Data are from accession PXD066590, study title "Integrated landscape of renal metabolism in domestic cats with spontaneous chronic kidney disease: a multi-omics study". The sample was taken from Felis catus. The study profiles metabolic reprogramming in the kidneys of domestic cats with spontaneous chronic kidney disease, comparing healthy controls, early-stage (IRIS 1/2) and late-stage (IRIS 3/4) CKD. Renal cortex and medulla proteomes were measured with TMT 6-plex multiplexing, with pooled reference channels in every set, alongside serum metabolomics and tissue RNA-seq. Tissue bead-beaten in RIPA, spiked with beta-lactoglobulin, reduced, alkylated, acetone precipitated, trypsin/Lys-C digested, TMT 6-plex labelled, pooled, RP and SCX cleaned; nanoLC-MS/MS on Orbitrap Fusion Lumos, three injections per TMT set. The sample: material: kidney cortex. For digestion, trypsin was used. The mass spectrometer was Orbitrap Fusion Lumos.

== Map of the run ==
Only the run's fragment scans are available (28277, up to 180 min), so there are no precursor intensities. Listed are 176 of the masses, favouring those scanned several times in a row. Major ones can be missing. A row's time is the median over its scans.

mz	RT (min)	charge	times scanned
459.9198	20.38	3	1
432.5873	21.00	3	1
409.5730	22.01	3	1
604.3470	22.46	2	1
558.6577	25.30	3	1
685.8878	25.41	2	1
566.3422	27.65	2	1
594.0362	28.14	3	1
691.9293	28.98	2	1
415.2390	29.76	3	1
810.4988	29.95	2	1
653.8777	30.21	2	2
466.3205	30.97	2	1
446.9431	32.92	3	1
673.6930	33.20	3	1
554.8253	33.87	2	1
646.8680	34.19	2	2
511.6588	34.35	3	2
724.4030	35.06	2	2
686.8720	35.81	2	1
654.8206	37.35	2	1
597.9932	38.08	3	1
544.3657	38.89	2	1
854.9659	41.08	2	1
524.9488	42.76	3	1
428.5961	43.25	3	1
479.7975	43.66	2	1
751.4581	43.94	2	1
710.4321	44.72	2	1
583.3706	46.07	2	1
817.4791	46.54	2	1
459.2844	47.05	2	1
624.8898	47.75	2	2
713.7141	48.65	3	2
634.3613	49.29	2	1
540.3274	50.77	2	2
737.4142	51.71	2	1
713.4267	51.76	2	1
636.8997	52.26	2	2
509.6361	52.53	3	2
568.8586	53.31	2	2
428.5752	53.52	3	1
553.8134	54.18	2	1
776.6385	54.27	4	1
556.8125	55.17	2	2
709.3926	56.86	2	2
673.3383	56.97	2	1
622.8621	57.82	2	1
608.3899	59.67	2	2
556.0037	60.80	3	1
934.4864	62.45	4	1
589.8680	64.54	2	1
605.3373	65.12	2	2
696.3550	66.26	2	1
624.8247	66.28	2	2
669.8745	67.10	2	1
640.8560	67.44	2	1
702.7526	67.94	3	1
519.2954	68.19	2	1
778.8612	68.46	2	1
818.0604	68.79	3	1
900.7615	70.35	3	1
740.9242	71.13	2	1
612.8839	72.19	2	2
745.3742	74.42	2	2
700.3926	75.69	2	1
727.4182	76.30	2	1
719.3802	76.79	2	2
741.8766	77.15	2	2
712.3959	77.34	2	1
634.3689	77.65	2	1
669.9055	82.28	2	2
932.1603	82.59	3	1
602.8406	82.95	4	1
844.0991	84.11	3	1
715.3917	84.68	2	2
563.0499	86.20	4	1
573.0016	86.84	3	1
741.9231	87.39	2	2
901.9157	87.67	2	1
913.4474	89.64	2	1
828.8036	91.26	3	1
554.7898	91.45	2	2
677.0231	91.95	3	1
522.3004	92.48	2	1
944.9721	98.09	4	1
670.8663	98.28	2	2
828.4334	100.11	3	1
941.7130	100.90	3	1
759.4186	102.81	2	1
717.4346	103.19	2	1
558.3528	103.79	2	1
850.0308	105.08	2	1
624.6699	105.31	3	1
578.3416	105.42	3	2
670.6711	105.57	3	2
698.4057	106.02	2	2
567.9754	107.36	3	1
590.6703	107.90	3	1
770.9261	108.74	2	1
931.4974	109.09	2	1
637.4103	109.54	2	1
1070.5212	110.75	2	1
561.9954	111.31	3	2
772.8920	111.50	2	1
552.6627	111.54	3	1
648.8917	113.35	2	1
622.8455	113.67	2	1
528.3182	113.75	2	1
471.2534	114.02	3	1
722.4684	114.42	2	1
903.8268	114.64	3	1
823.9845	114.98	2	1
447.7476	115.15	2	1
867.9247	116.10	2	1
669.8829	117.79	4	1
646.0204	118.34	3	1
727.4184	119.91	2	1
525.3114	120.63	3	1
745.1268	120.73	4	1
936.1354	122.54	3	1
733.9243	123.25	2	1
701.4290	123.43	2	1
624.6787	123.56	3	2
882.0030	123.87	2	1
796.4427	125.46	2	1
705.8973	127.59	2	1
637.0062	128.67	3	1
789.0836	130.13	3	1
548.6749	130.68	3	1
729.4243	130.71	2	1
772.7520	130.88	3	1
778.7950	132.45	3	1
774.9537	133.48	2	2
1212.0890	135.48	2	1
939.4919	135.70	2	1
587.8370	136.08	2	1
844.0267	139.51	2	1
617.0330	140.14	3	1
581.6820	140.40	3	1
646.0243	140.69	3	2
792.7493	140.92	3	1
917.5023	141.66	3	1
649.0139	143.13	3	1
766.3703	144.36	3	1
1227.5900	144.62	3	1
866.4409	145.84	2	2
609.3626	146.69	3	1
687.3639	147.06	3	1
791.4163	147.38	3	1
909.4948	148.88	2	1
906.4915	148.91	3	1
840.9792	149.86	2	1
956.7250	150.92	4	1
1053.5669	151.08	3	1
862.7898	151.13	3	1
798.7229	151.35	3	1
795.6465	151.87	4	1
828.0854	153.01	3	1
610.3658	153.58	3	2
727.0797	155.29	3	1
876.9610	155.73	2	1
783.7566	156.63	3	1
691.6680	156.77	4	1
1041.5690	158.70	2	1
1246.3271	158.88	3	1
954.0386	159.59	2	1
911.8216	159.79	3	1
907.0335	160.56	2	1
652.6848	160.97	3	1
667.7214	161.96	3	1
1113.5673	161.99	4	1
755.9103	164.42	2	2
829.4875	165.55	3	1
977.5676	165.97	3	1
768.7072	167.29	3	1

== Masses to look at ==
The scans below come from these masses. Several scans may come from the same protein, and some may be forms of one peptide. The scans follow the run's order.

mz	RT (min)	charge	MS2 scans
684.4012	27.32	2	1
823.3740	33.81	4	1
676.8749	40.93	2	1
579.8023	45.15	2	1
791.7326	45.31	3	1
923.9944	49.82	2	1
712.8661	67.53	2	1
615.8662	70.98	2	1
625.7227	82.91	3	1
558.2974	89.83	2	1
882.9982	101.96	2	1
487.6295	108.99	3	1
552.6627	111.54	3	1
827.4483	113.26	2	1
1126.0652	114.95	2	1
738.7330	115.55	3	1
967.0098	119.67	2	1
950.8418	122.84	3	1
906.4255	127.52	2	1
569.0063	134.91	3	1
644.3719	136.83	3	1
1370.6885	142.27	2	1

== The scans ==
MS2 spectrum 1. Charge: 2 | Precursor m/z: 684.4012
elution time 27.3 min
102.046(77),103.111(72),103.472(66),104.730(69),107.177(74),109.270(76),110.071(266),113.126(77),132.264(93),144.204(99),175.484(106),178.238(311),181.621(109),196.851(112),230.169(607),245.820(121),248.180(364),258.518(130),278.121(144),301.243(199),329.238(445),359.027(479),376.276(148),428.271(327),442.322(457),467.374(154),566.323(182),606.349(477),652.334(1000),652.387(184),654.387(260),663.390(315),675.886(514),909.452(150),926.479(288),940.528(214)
Best hit: [TMT6plex]-VLPGTQDRPR (confidence 0.90)
Explained peaks: 230.169 tag ion | 301.243 a1+ | 329.238 b1+ | 428.271 y3+ | 442.322 b2+ | 675.886 precursor-NH3++ | 909.452 y8-NH3+ | 926.479 y8+ | 940.528 b7+

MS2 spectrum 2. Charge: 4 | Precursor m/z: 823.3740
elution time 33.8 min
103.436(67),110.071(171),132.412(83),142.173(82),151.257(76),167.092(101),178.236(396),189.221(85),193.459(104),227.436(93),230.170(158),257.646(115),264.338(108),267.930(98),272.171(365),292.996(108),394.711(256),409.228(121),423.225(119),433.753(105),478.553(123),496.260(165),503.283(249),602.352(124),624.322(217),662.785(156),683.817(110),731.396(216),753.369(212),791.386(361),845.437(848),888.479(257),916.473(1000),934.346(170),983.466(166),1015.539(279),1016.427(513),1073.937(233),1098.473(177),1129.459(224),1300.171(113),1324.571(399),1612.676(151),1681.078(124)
Best hit: [TMT6plex]-LC[Carbamidomethyl]VEGGAVQN[Deamidated]GPAGHC[Carbamidomethyl]GAPEGGC[Carbamidomethyl]AEQSHPR at M+1 (confidence 0.90)
Explained peaks: 110.071 imm(H) | 230.170 tag ion | 272.171 y2+ | 409.228 y3+ | 496.260 y4+ | 503.283 b2+ | 602.352 b3+ | 624.322 y5+ | 662.785 y12++ | 731.396 b4+ | 753.369 y6+ | 845.437 b6+ | 888.479 a7+ | 916.473 b7+ | 983.466 b18++ | 1015.539 b8+ | 1016.427 y20++ | 1073.937 y21++ | 1098.473 y10+ | 1129.459 y22-NH3++ | 1324.571 y12+ | 1612.676 y15+

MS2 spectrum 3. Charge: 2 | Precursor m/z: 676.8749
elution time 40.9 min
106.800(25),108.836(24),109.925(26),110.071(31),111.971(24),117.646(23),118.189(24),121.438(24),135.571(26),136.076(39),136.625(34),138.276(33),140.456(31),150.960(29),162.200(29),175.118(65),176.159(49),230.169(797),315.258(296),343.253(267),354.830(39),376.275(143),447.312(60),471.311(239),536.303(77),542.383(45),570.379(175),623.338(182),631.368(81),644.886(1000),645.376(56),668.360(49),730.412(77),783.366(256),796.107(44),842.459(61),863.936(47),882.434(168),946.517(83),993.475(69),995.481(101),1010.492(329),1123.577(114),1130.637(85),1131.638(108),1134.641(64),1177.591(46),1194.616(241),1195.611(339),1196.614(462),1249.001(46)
Best hit: [TMT6plex]-IQVC[Carbamidomethyl]SC[Carbamidomethyl]K[TMT6plex] (confidence 0.99)
Explained peaks: 230.169 tag ion | 315.258 a1+ | 343.253 b1+ | 376.275 y1+ | 471.311 b2+ | 536.303 y2+ | 542.383 a3+ | 570.379 b3+ | 623.338 y3+ | 668.360 precursor-NH3++ | 730.412 b4+ | 783.366 y4+ | 882.434 y5+ | 993.475 y6-NH3+ | 1010.492 y6+

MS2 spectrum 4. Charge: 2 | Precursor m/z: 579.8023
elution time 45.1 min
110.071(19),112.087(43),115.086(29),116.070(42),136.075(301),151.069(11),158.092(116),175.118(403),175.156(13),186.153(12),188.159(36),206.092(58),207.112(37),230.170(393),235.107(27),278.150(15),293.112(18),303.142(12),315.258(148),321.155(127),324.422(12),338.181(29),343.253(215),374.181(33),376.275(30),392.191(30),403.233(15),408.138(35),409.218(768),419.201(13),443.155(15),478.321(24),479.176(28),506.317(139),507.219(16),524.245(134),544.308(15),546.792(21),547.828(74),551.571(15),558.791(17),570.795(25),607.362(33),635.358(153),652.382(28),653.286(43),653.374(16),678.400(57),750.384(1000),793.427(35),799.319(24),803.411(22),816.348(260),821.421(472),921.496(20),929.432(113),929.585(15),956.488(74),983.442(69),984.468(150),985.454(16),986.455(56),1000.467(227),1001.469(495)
Best hit: [TMT6plex]-IYEDAYR (confidence 0.99)
Explained peaks: 112.087 imm(R-NH3) | 136.075 imm(Y) | 158.092 y1-NH3+ | 175.118 y1+ | 207.112 internal-AY-CO | 230.170 tag ion | 235.107 internal-AY | 293.112 internal-YE | 315.258 a1+ | 321.155 y2-NH3+ | 338.181 y2+ | 343.253 b1+ | 392.191 y3-NH3+ | 408.138 internal-YED | 409.218 y3+ | 478.321 a2+ | 479.176 internal-YEDA | 506.317 b2+ | 507.219 y4-NH3+ | 524.245 y4+ | 570.795 precursor-H2O++ | 607.362 a3+ | 635.358 b3+ | 653.286 y5+ | 750.384 b4+ | 793.427 a5+ | 799.319 y6-NH3+ | 803.411 b5-H2O+ | 816.348 y6+ | 821.421 b5+

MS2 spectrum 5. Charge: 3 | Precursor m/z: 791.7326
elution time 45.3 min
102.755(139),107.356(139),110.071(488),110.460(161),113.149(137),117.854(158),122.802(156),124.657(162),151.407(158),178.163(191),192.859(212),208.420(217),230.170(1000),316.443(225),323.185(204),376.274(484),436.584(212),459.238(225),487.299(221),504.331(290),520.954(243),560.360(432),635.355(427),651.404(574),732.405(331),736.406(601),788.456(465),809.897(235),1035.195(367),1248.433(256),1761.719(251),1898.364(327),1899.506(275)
Best hit: [TMT6plex]-YLETPGDENEHAHFQK[TMT6plex] (confidence 0.90)
Explained peaks: 110.071 imm(H) | 230.170 tag ion | 376.274 y1+ | 487.299 y2-NH3+ | 504.331 y2+ | 635.355 b3+ | 651.404 y3+ | 736.406 b4+ | 788.456 y4+

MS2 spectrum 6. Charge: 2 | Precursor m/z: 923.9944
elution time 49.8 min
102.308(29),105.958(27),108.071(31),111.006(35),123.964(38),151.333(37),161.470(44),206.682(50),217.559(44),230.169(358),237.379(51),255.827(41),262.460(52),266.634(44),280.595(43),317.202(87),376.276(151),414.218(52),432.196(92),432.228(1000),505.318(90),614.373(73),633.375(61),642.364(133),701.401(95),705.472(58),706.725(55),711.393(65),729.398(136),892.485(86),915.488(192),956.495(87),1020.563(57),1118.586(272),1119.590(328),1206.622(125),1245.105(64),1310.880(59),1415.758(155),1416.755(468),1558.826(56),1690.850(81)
Best hit: [TMT6plex]-SDPLSPEASTQEK[TMT6plex] (confidence 0.99)
Explained peaks: 230.169 tag ion | 317.202 b1+ | 376.276 y1+ | 414.218 b2-H2O+ | 432.228 b2+ | 505.318 y2+ | 614.373 a4+ | 633.375 y3+ | 642.364 b4+ | 701.401 a5+ | 711.393 b5-H2O+ | 729.398 b5+ | 892.485 y6+ | 1118.586 y8+ | 1119.590 y8+ iso1 | 1415.758 y11+

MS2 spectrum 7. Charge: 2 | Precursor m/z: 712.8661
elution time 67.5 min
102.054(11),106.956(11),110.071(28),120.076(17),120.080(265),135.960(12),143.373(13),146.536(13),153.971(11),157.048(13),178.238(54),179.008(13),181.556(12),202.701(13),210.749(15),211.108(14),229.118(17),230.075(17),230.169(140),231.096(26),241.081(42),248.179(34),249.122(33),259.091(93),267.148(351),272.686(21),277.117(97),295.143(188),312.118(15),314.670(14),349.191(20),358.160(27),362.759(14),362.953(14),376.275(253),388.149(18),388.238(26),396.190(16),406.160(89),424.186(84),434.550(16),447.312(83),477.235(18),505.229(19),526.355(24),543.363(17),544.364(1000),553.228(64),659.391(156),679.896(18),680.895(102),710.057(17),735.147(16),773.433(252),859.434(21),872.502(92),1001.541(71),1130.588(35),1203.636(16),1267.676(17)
Best hit: FFEEVNDPAK[TMT6plex] (confidence 0.99)
Explained peaks: 102.054 imm(E) | 120.080 imm(F) | 211.108 internal-EV-H2O | 229.118 internal-EV | 230.075 internal-ND | 230.169 tag ion | 231.096 internal-EE-CO | 241.081 internal-EE-H2O | 249.122 internal-FE-CO | 259.091 internal-EE | 267.148 a2+ | 277.117 internal-FE | 295.143 b2+ | 358.160 internal-EEV | 376.275 y1+ | 388.149 internal-FEE-H2O | 396.190 a3+ | 406.160 internal-FEE | 424.186 b3+ | 447.312 y2+ | 505.229 internal-FEEV | 526.355 y3-H2O+ | 544.364 y3+ | 553.228 b4+ | 659.391 y4+ | 773.433 y5+ | 872.502 y6+ | 1001.541 y7+ | 1130.588 y8+

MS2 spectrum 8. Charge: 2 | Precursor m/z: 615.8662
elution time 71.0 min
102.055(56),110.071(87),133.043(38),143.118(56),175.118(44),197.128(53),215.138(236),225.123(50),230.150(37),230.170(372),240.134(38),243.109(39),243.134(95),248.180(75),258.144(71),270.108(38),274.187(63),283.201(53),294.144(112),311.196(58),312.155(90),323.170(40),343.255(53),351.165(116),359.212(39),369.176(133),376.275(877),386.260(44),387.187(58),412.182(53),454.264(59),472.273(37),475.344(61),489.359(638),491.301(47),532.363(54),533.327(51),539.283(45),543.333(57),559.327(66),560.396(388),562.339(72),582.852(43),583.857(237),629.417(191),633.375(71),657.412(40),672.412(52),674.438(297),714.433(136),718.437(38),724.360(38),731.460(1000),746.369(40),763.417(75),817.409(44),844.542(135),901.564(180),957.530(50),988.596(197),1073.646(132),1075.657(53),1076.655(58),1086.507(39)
Best hit: ELSGLGNALK[TMT6plex] (confidence 0.99)
Explained peaks: 102.055 a1+ | 215.138 a2+ | 225.123 b2-H2O+ | 230.170 tag ion | 240.134 internal-LSG-H2O | 243.109 internal-GNA | 243.134 b2+ | 258.144 internal-LSG | 312.155 b3-H2O+ | 369.176 b4-H2O+ | 376.275 y1+ | 387.187 b4+ | 489.359 y2+ | 539.283 b6-H2O+ | 560.396 y3+ | 657.412 y4-NH3+ | 674.438 y4+ | 714.433 y5-NH3+ | 724.360 b8-H2O+ | 731.460 y5+ | 844.542 y6+ | 901.564 y7+ | 988.596 y8+

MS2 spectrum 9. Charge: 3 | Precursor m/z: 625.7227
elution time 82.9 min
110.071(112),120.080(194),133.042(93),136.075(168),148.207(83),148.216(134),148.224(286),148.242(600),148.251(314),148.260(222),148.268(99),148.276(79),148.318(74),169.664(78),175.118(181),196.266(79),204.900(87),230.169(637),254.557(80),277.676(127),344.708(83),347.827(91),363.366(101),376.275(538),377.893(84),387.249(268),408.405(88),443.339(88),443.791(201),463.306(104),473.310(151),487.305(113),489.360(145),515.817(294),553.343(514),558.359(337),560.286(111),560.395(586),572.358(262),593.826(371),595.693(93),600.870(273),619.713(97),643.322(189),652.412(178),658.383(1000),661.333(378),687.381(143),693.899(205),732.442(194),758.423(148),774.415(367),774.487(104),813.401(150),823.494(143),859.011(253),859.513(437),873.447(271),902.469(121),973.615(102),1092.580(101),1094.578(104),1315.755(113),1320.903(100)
Compared with scan 8, the neutral mass is about 644.43 Da heavier. Recurring here: scan 8's y1+, y2+ and y3+.
Best hit: [TMT6plex]-GK[TMT6plex]ELSGLGN[Deamidated]ALK[TMT6plex] (confidence 0.99)
Explained peaks: 230.169 tag ion | 376.275 y1+ | 387.249 b3++ | 443.791 b4++ | 487.305 b5++ | 489.360 y2+ | 515.817 b6++ | 560.395 y3+ | 572.358 b7++ | 600.870 b8++ | 619.713 precursor-H2O+++ | 658.383 b9++ | 693.899 b10++ | 732.442 y5+ | 973.615 b5+ | 1315.755 b9+

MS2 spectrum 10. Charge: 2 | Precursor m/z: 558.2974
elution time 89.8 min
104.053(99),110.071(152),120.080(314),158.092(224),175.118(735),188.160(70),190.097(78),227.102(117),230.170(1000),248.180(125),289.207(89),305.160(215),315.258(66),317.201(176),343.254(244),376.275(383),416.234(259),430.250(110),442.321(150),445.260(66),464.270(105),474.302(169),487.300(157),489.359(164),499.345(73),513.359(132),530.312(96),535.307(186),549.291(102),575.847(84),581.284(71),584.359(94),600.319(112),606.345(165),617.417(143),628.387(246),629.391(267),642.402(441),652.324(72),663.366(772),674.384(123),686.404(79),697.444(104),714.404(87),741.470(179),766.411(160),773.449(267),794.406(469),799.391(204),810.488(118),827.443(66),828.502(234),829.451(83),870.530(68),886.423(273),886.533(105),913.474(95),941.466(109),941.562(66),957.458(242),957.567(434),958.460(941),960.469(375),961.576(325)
Best hit: [TMT6plex]-SFAAGMFR (confidence 0.99)
Explained peaks: 104.053 imm(M) | 120.080 imm(F) | 158.092 y1-NH3+ | 175.118 y1+ | 230.170 tag ion | 289.207 a1+ | 305.160 y2-NH3+ | 317.201 b1+ | 464.270 b2+ | 535.307 b3+ | 549.291 precursor-H2O++ | 581.284 y5+ | 606.345 b4+ | 652.324 y6+ | 663.366 b5+ | 766.411 a6+ | 794.406 b6+ | 799.391 y7+ | 913.474 a7+ | 941.466 b7+
Another precursor seems to contribute: [TMT6plex]-LVAEVSLR [z=2] - 442.321 b2+ | 474.302 y4+ | 513.359 b3+ | 642.402 b4+ | 674.384 y6+ | 741.470 b5+ | 773.449 y7+ | 828.502 b6+

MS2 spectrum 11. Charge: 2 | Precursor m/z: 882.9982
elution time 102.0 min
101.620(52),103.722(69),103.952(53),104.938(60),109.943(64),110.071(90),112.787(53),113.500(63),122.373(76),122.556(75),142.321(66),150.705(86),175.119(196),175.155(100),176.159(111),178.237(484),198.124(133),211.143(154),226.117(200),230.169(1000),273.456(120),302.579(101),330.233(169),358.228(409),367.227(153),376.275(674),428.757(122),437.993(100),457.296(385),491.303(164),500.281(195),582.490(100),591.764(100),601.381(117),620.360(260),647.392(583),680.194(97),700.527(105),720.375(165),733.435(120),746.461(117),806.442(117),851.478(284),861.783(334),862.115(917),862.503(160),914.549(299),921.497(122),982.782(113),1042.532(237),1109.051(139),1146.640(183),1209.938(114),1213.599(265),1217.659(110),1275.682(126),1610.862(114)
Best hit: [TMT6plex]-QVYIQLANDDK[TMT6plex] (confidence 0.99)
Explained peaks: 230.169 tag ion | 330.233 a1+ | 358.228 b1+ | 376.275 y1+ | 457.296 b2+ | 491.303 y2+ | 620.360 b3+ | 720.375 y4+

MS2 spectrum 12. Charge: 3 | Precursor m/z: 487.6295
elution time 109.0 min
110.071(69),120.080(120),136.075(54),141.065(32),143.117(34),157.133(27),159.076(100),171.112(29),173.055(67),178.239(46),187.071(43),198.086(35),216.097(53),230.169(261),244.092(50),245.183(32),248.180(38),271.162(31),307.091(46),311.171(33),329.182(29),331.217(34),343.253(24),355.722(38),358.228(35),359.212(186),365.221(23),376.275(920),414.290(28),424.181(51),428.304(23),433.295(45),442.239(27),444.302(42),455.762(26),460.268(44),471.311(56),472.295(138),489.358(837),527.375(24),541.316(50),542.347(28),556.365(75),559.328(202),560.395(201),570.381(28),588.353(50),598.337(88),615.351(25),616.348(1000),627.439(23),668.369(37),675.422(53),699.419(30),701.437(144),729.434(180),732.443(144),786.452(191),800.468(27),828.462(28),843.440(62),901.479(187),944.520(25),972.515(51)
Against scan 8, this peptide measures about 230.15 Da heavier. Shared peaks include scan 8's y1+, y2+ and y3+.
Best hit: [TMT6plex]-ELSGLGN[Deamidated]ALK[TMT6plex] (confidence 0.99)
Explained peaks: 143.117 internal-GL-CO | 159.076 internal-N[Deamidated]A-CO | 171.112 internal-GL | 173.055 internal-GN[Deamidated] | 187.071 internal-N[Deamidated]A | 230.169 tag ion | 244.092 internal-GN[Deamidated]A | 245.183 y2++ | 331.217 a1+ | 359.212 b1+ | 376.275 y1+ | 444.302 a2+ | 472.295 b2+ | 489.358 y2+ | 541.316 b3-H2O+ | 559.328 b3+ | 560.395 y3+ | 588.353 a4+ | 598.337 b4-H2O+ | 616.348 b4+ | 675.422 y4+ | 701.437 a5+ | 729.434 b5+ | 732.443 y5+ | 786.452 b6+ | 901.479 b7+ | 944.520 a8+ | 972.515 b8+

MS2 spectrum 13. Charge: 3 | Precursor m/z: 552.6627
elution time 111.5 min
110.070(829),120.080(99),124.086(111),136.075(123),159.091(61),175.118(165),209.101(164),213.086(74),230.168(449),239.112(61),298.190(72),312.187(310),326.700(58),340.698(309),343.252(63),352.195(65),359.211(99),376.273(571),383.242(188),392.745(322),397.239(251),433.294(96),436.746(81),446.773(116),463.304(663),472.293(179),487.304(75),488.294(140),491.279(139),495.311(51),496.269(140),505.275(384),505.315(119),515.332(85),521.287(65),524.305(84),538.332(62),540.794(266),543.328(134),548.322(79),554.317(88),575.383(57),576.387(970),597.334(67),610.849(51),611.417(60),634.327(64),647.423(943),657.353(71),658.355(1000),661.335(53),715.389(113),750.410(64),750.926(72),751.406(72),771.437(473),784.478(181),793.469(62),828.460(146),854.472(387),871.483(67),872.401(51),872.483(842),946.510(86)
Best hit: [TMT6plex]-EIADITHALSK[TMT6plex] (confidence 0.99)
Explained peaks: 110.070 imm(H) | 209.101 internal-HA | 230.168 tag ion | 239.112 internal-TH | 352.195 internal-ITH | 359.211 b1+ | 376.273 y1+ | 392.745 y5++ | 463.304 y2+ | 472.293 b2+ | 496.269 b7-H2O++ | 505.275 b7++ | 515.332 a3+ | 540.794 b8++ | 543.328 b3+ | 548.322 y8-H2O++ | 576.387 y3+ | 597.334 b9++ | 647.423 y4+ | 658.355 b4+ | 771.437 b5+ | 784.478 y5+ | 854.472 b6-H2O+ | 872.483 b6+

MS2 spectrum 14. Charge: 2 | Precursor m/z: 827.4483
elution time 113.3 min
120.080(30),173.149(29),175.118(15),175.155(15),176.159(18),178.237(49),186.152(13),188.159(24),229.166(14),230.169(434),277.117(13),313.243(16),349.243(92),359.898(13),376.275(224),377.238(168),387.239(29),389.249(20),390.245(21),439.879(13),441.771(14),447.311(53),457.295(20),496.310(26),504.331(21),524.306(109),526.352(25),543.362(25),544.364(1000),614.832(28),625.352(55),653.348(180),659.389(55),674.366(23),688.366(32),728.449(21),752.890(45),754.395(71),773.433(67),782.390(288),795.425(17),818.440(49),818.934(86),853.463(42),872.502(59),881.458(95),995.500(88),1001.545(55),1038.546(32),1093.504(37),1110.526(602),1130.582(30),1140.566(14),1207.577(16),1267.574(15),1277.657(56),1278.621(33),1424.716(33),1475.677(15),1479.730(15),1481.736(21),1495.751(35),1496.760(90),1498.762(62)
Relative to scan 7, the neutral mass is about 229.16 Da heavier. Shared peaks include that scan's y1+, y2+, y3+, y4+, y5+, y6+, y7+ and y8+. Shifted by that mass: that scan's b2+ to 524.306, b3+ to 653.348, b4+ to 782.390.
Best hit: [TMT6plex]-FFEEVNDPAK[TMT6plex] (confidence 0.99)
Explained peaks: 120.080 imm(F) | 230.169 tag ion | 277.117 internal-FE | 349.243 a1+ | 376.275 y1+ | 377.238 b1+ | 447.311 y2+ | 496.310 a2+ | 524.306 b2+ | 526.352 y3-H2O+ | 544.364 y3+ | 625.352 a3+ | 653.348 b3+ | 659.389 y4+ | 754.395 a4+ | 773.433 y5+ | 782.390 b4+ | 818.440 precursor-H2O++ | 818.934 precursor-NH3++ | 853.463 a5+ | 872.502 y6+ | 881.458 b5+ | 995.500 b6+ | 1001.545 y7+ | 1093.504 b7-NH3+ | 1110.526 b7+ | 1130.582 y8+ | 1207.577 b8+ | 1277.657 y9+ | 1278.621 b9+

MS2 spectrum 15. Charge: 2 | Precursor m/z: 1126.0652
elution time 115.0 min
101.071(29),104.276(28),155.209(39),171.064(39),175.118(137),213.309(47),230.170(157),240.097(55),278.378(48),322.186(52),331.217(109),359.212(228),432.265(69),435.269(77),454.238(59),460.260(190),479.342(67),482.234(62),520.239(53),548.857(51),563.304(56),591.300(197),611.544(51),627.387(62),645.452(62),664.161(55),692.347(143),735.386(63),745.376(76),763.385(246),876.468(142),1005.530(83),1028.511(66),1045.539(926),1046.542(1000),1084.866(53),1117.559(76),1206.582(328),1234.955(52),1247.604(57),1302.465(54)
Best hit: [TMT6plex]-ETMTALQSDPQQQELFR (confidence 0.99)
Explained peaks: 101.071 imm(Q) | 175.118 y1+ | 230.170 tag ion | 322.186 y2+ | 331.217 a1+ | 359.212 b1+ | 432.265 a2+ | 435.269 y3+ | 460.260 b2+ | 482.234 internal-PQQQ | 563.304 a3+ | 591.300 b3+ | 692.347 b4+ | 735.386 a5+ | 745.376 b5-H2O+ | 763.385 b5+ | 876.468 b6+ | 1028.511 y8-NH3+ | 1045.539 y8+ | 1046.542 y8+ iso1 | 1117.559 precursor-NH3++ | 1206.582 b9+ | 1247.604 y10+

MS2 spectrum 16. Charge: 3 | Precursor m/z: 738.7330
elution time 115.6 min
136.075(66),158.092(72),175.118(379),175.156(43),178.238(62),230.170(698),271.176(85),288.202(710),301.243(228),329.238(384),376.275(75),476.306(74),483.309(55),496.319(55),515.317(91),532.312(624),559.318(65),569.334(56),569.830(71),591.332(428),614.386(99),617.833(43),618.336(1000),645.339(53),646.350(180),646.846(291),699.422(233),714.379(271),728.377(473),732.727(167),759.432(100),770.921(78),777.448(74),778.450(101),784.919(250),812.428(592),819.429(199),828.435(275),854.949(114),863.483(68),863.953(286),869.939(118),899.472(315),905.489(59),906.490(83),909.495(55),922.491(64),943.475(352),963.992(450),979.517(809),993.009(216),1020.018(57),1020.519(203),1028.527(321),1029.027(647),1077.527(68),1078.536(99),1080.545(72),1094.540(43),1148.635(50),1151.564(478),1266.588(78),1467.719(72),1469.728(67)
Best hit: not identified

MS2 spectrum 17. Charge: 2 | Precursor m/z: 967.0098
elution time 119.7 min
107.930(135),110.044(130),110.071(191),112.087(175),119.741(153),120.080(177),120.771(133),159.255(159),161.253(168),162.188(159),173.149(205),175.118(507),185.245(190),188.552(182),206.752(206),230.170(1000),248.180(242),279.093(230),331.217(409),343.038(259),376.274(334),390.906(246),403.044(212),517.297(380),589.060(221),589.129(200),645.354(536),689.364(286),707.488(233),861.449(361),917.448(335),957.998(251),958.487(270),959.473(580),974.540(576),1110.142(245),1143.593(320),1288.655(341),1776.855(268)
Best hit: [TMT6plex]-TWQAQDLATPQAFAR (confidence 0.99)
Explained peaks: 112.087 imm(R-NH3) | 120.080 imm(F) | 175.118 y1+ | 230.170 tag ion | 331.217 b1+ | 517.297 b2+ | 645.354 b3+ | 689.364 y6+ | 861.449 y8+ | 957.998 precursor-H2O++ | 958.487 precursor-NH3++ | 959.473 b6+ | 974.540 y9+ | 1143.593 b8+ | 1288.655 y12+

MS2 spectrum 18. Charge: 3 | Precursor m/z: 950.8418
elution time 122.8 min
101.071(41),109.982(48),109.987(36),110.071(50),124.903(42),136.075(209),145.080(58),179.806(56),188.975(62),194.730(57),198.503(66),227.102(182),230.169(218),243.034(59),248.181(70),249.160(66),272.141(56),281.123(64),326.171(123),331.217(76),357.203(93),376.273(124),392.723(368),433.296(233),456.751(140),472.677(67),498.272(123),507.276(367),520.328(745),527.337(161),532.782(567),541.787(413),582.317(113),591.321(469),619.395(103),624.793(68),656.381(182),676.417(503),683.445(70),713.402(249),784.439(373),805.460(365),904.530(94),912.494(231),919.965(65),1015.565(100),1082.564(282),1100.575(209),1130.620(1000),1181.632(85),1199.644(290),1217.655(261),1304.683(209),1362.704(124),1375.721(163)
Best hit: [TMT6plex]-TPVEGAQTSVYLASSPEVEGVSGK[TMT6plex] (confidence 0.99)
Explained peaks: 101.071 imm(Q) | 136.075 imm(Y) | 227.102 internal-PE | 230.169 tag ion | 326.171 internal-PVE | 331.217 b1+ | 376.273 y1+ | 433.296 y2+ | 520.328 y3+ | 527.337 b3+ | 619.395 y4+ | 656.381 b4+ | 676.417 y5+ | 713.402 b5+ | 784.439 b6+ | 805.460 y6+ | 904.530 y7+ | 912.494 b7+ | 1015.565 y8-H2O+ | 1082.564 b9-H2O+ | 1100.575 b9+ | 1130.620 y9+ | 1181.632 b10-H2O+ | 1199.644 b10+ | 1217.655 y10+ | 1304.683 y11+ | 1362.704 b11+ | 1375.721 y12+

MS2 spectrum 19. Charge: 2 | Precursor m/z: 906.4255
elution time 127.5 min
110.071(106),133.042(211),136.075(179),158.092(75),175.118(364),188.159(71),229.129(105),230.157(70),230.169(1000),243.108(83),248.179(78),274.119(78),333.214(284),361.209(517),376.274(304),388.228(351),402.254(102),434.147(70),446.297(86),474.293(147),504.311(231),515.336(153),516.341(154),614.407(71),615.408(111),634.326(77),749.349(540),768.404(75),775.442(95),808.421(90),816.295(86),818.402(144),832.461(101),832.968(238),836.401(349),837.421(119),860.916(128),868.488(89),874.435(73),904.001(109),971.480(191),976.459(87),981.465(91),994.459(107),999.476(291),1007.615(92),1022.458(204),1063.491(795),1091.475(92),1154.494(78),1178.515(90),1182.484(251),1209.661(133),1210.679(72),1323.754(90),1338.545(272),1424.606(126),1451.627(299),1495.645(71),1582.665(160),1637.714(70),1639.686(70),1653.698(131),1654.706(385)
Best hit: [TMT6plex]-MLC[Carbamidomethyl]DSWC[Carbamidomethyl]IEAAAR (confidence 0.99)
Explained peaks: 133.042 imm(C(cam)) | 158.092 y1-NH3+ | 175.118 y1+ | 229.129 y2-NH3+ | 230.169 tag ion | 274.119 internal-LC[Carbamidomethyl] | 333.214 a1+ | 361.209 b1+ | 388.228 y4+ | 434.147 internal-SWC[Carbamidomethyl] | 446.297 a2+ | 474.293 b2+ | 634.326 b3+ | 749.349 b4+ | 976.459 y8+ | 994.459 a6+ | 1022.458 b6+ | 1063.491 y9+ | 1154.494 a7+ | 1178.515 y10+ | 1182.484 b7+ | 1338.545 y11+ | 1424.606 b9+ | 1451.627 y12+ | 1495.645 b10+ | 1637.714 b12+

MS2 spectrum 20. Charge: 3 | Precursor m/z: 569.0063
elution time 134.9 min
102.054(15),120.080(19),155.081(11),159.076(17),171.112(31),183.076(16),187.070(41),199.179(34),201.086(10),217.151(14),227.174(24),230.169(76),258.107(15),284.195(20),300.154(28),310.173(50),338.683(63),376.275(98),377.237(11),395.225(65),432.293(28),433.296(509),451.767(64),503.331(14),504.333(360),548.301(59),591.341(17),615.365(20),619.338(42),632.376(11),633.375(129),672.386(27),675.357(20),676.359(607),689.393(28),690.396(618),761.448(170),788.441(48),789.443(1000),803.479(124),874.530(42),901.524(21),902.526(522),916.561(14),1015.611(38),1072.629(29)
Best hit: [TMT6plex]-FGNAGLLLGEAGK[TMT6plex] (confidence 0.99)
Explained peaks: 102.054 imm(E) | 120.080 imm(F) | 159.076 internal-GE-CO | 171.112 internal-GL | 183.076 internal-EA-H2O | 187.070 internal-GE | 199.179 internal-LL-CO | 201.086 internal-EA | 217.151 y2++ | 227.174 internal-LL | 230.169 tag ion | 258.107 internal-GEA | 284.195 internal-GLL | 300.154 internal-LGE | 376.275 y1+ | 377.237 b1+ | 433.296 y2+ | 504.333 y3+ | 548.301 b3+ | 591.341 a4+ | 615.365 y4-H2O+ | 619.338 b4+ | 633.375 y4+ | 672.386 y5-H2O+ | 676.359 b5+ | 690.396 y5+ | 761.448 a6+ | 789.443 b6+ | 803.479 y6+ | 874.530 a7+ | 902.526 b7+ | 916.561 y7+ | 1015.611 b8+ | 1072.629 b9+

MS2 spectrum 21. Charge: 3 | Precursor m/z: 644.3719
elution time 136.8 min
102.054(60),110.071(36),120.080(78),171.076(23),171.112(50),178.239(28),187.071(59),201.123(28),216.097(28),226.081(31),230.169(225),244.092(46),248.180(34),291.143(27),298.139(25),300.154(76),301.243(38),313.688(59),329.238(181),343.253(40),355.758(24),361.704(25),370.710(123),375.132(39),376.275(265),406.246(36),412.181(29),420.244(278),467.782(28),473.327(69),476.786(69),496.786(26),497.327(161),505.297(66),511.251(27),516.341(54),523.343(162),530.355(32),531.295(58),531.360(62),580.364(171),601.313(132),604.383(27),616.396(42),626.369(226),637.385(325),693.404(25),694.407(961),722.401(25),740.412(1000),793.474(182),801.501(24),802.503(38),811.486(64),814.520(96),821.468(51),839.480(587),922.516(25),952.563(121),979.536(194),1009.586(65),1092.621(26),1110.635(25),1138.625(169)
Best hit: [TMT6plex]-VPAENVLGEVGGGFK[TMT6plex] (confidence 0.99)
Explained peaks: 102.054 imm(E) | 120.080 imm(F) | 171.112 internal-LG | 187.071 internal-GE | 216.097 internal-EN-CO | 226.081 internal-EN-H2O | 230.169 tag ion | 244.092 internal-EN | 298.139 internal-PAE | 300.154 internal-LGE | 301.243 a1+ | 329.238 b1+ | 376.275 y1+ | 412.181 internal-PAEN | 497.327 b3+ | 511.251 internal-PAENV | 523.343 y2+ | 580.364 y3+ | 626.369 b4+ | 637.385 y4+ | 694.407 y5+ | 722.401 b5-H2O+ | 740.412 b5+ | 793.474 y6+ | 811.486 a6+ | 821.468 b6-H2O+ | 839.480 b6+ | 922.516 y7+ | 952.563 b7+ | 979.536 y8+ | 1009.586 b8+ | 1092.621 y9+ | 1110.635 a9+ | 1138.625 b9+

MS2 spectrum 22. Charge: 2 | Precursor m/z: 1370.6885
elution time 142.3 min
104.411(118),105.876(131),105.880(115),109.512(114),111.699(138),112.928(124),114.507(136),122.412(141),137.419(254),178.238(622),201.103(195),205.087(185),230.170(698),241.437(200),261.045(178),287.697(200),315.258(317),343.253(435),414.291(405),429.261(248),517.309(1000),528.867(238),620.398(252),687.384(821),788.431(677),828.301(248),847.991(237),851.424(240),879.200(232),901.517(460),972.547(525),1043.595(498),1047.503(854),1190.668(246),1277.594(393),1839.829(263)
Best hit: [TMT6plex]-LASGETIAAFC[Carbamidomethyl]LTEPSSGSDAASIR (confidence 0.90)
Explained peaks: 230.170 tag ion | 315.258 a1+ | 343.253 b1+ | 414.291 b2+ | 517.309 y5+ | 687.384 b5+ | 788.431 b6+ | 901.517 b7+ | 972.547 b8+ | 1043.595 b9+ | 1047.503 y11+ | 1190.668 b10+ | 1277.594 y13+ | 1839.829 y18+

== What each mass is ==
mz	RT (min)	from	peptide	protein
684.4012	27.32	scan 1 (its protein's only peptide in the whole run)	[TMT6plex]-VLPGTQDRPR	ENG (rests on one peptide)
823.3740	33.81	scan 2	[TMT6plex]-LC[Carbamidomethyl]VEGGAVQN[Deamidated]GPAGHC[Carbamidomethyl]GAPEGGC[Carbamidomethyl]AEQSHPR at M+1	RFTN1
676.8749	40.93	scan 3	[TMT6plex]-IQVC[Carbamidomethyl]SC[Carbamidomethyl]K[TMT6plex]	CDH13
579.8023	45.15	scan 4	[TMT6plex]-IYEDAYR	TFAM
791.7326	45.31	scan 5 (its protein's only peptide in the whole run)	[TMT6plex]-YLETPGDENEHAHFQK[TMT6plex]	APP (rests on one peptide)
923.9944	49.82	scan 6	[TMT6plex]-SDPLSPEASTQEK[TMT6plex]	ACADVL
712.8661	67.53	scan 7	FFEEVNDPAK[TMT6plex]	ACADVL
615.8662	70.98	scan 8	ELSGLGNALK[TMT6plex]	ACADVL
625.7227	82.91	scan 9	[TMT6plex]-GK[TMT6plex]ELSGLGN[Deamidated]ALK[TMT6plex]	ACADVL
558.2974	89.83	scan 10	[TMT6plex]-SFAAGMFR	ACADVL
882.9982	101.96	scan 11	[TMT6plex]-QVYIQLANDDK[TMT6plex]	TFAM
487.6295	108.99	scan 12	[TMT6plex]-ELSGLGN[Deamidated]ALK[TMT6plex]	ACADVL
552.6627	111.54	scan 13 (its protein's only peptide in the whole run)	[TMT6plex]-EIADITHALSK[TMT6plex]	RAB3GAP1 (rests on one peptide)
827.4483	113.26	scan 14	[TMT6plex]-FFEEVNDPAK[TMT6plex]	ACADVL
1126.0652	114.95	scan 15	[TMT6plex]-ETMTALQSDPQQQELFR	ACADVL
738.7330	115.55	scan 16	unknown	-
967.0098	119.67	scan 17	[TMT6plex]-TWQAQDLATPQAFAR	SIRT5
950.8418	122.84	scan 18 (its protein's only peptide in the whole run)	[TMT6plex]-TPVEGAQTSVYLASSPEVEGVSGK[TMT6plex]	NT5C1B (rests on one peptide)
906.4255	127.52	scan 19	[TMT6plex]-MLC[Carbamidomethyl]DSWC[Carbamidomethyl]IEAAAR	ACADVL
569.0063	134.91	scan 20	[TMT6plex]-FGNAGLLLGEAGK[TMT6plex]	ACADVL
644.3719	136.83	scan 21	[TMT6plex]-VPAENVLGEVGGGFK[TMT6plex]	ACADVL
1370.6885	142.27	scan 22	[TMT6plex]-LASGETIAAFC[Carbamidomethyl]LTEPSSGSDAASIR	ACADVL

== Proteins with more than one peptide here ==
- Scans 4 and 11: 2 peptides of Transcription factor A, mitochondrial (TFAM, A0ABI7ZCS7). These scans cover residues 139-145 and 239-249 of its 287 residues.
- Scans 6, 7, 8, 9, 10, 12, 14, 15, 19, 20, 21 and 22: 10 peptides of Very long-chain specific acyl-CoA dehydrogenase, mitochondrial (ACADVL, A0ABI7XMS7). These scans cover residues 52-64, 72-79, 112-121, 205-229, 317-331, 481-492, 495-507, 601-613 and 616-632 of its 655 residues.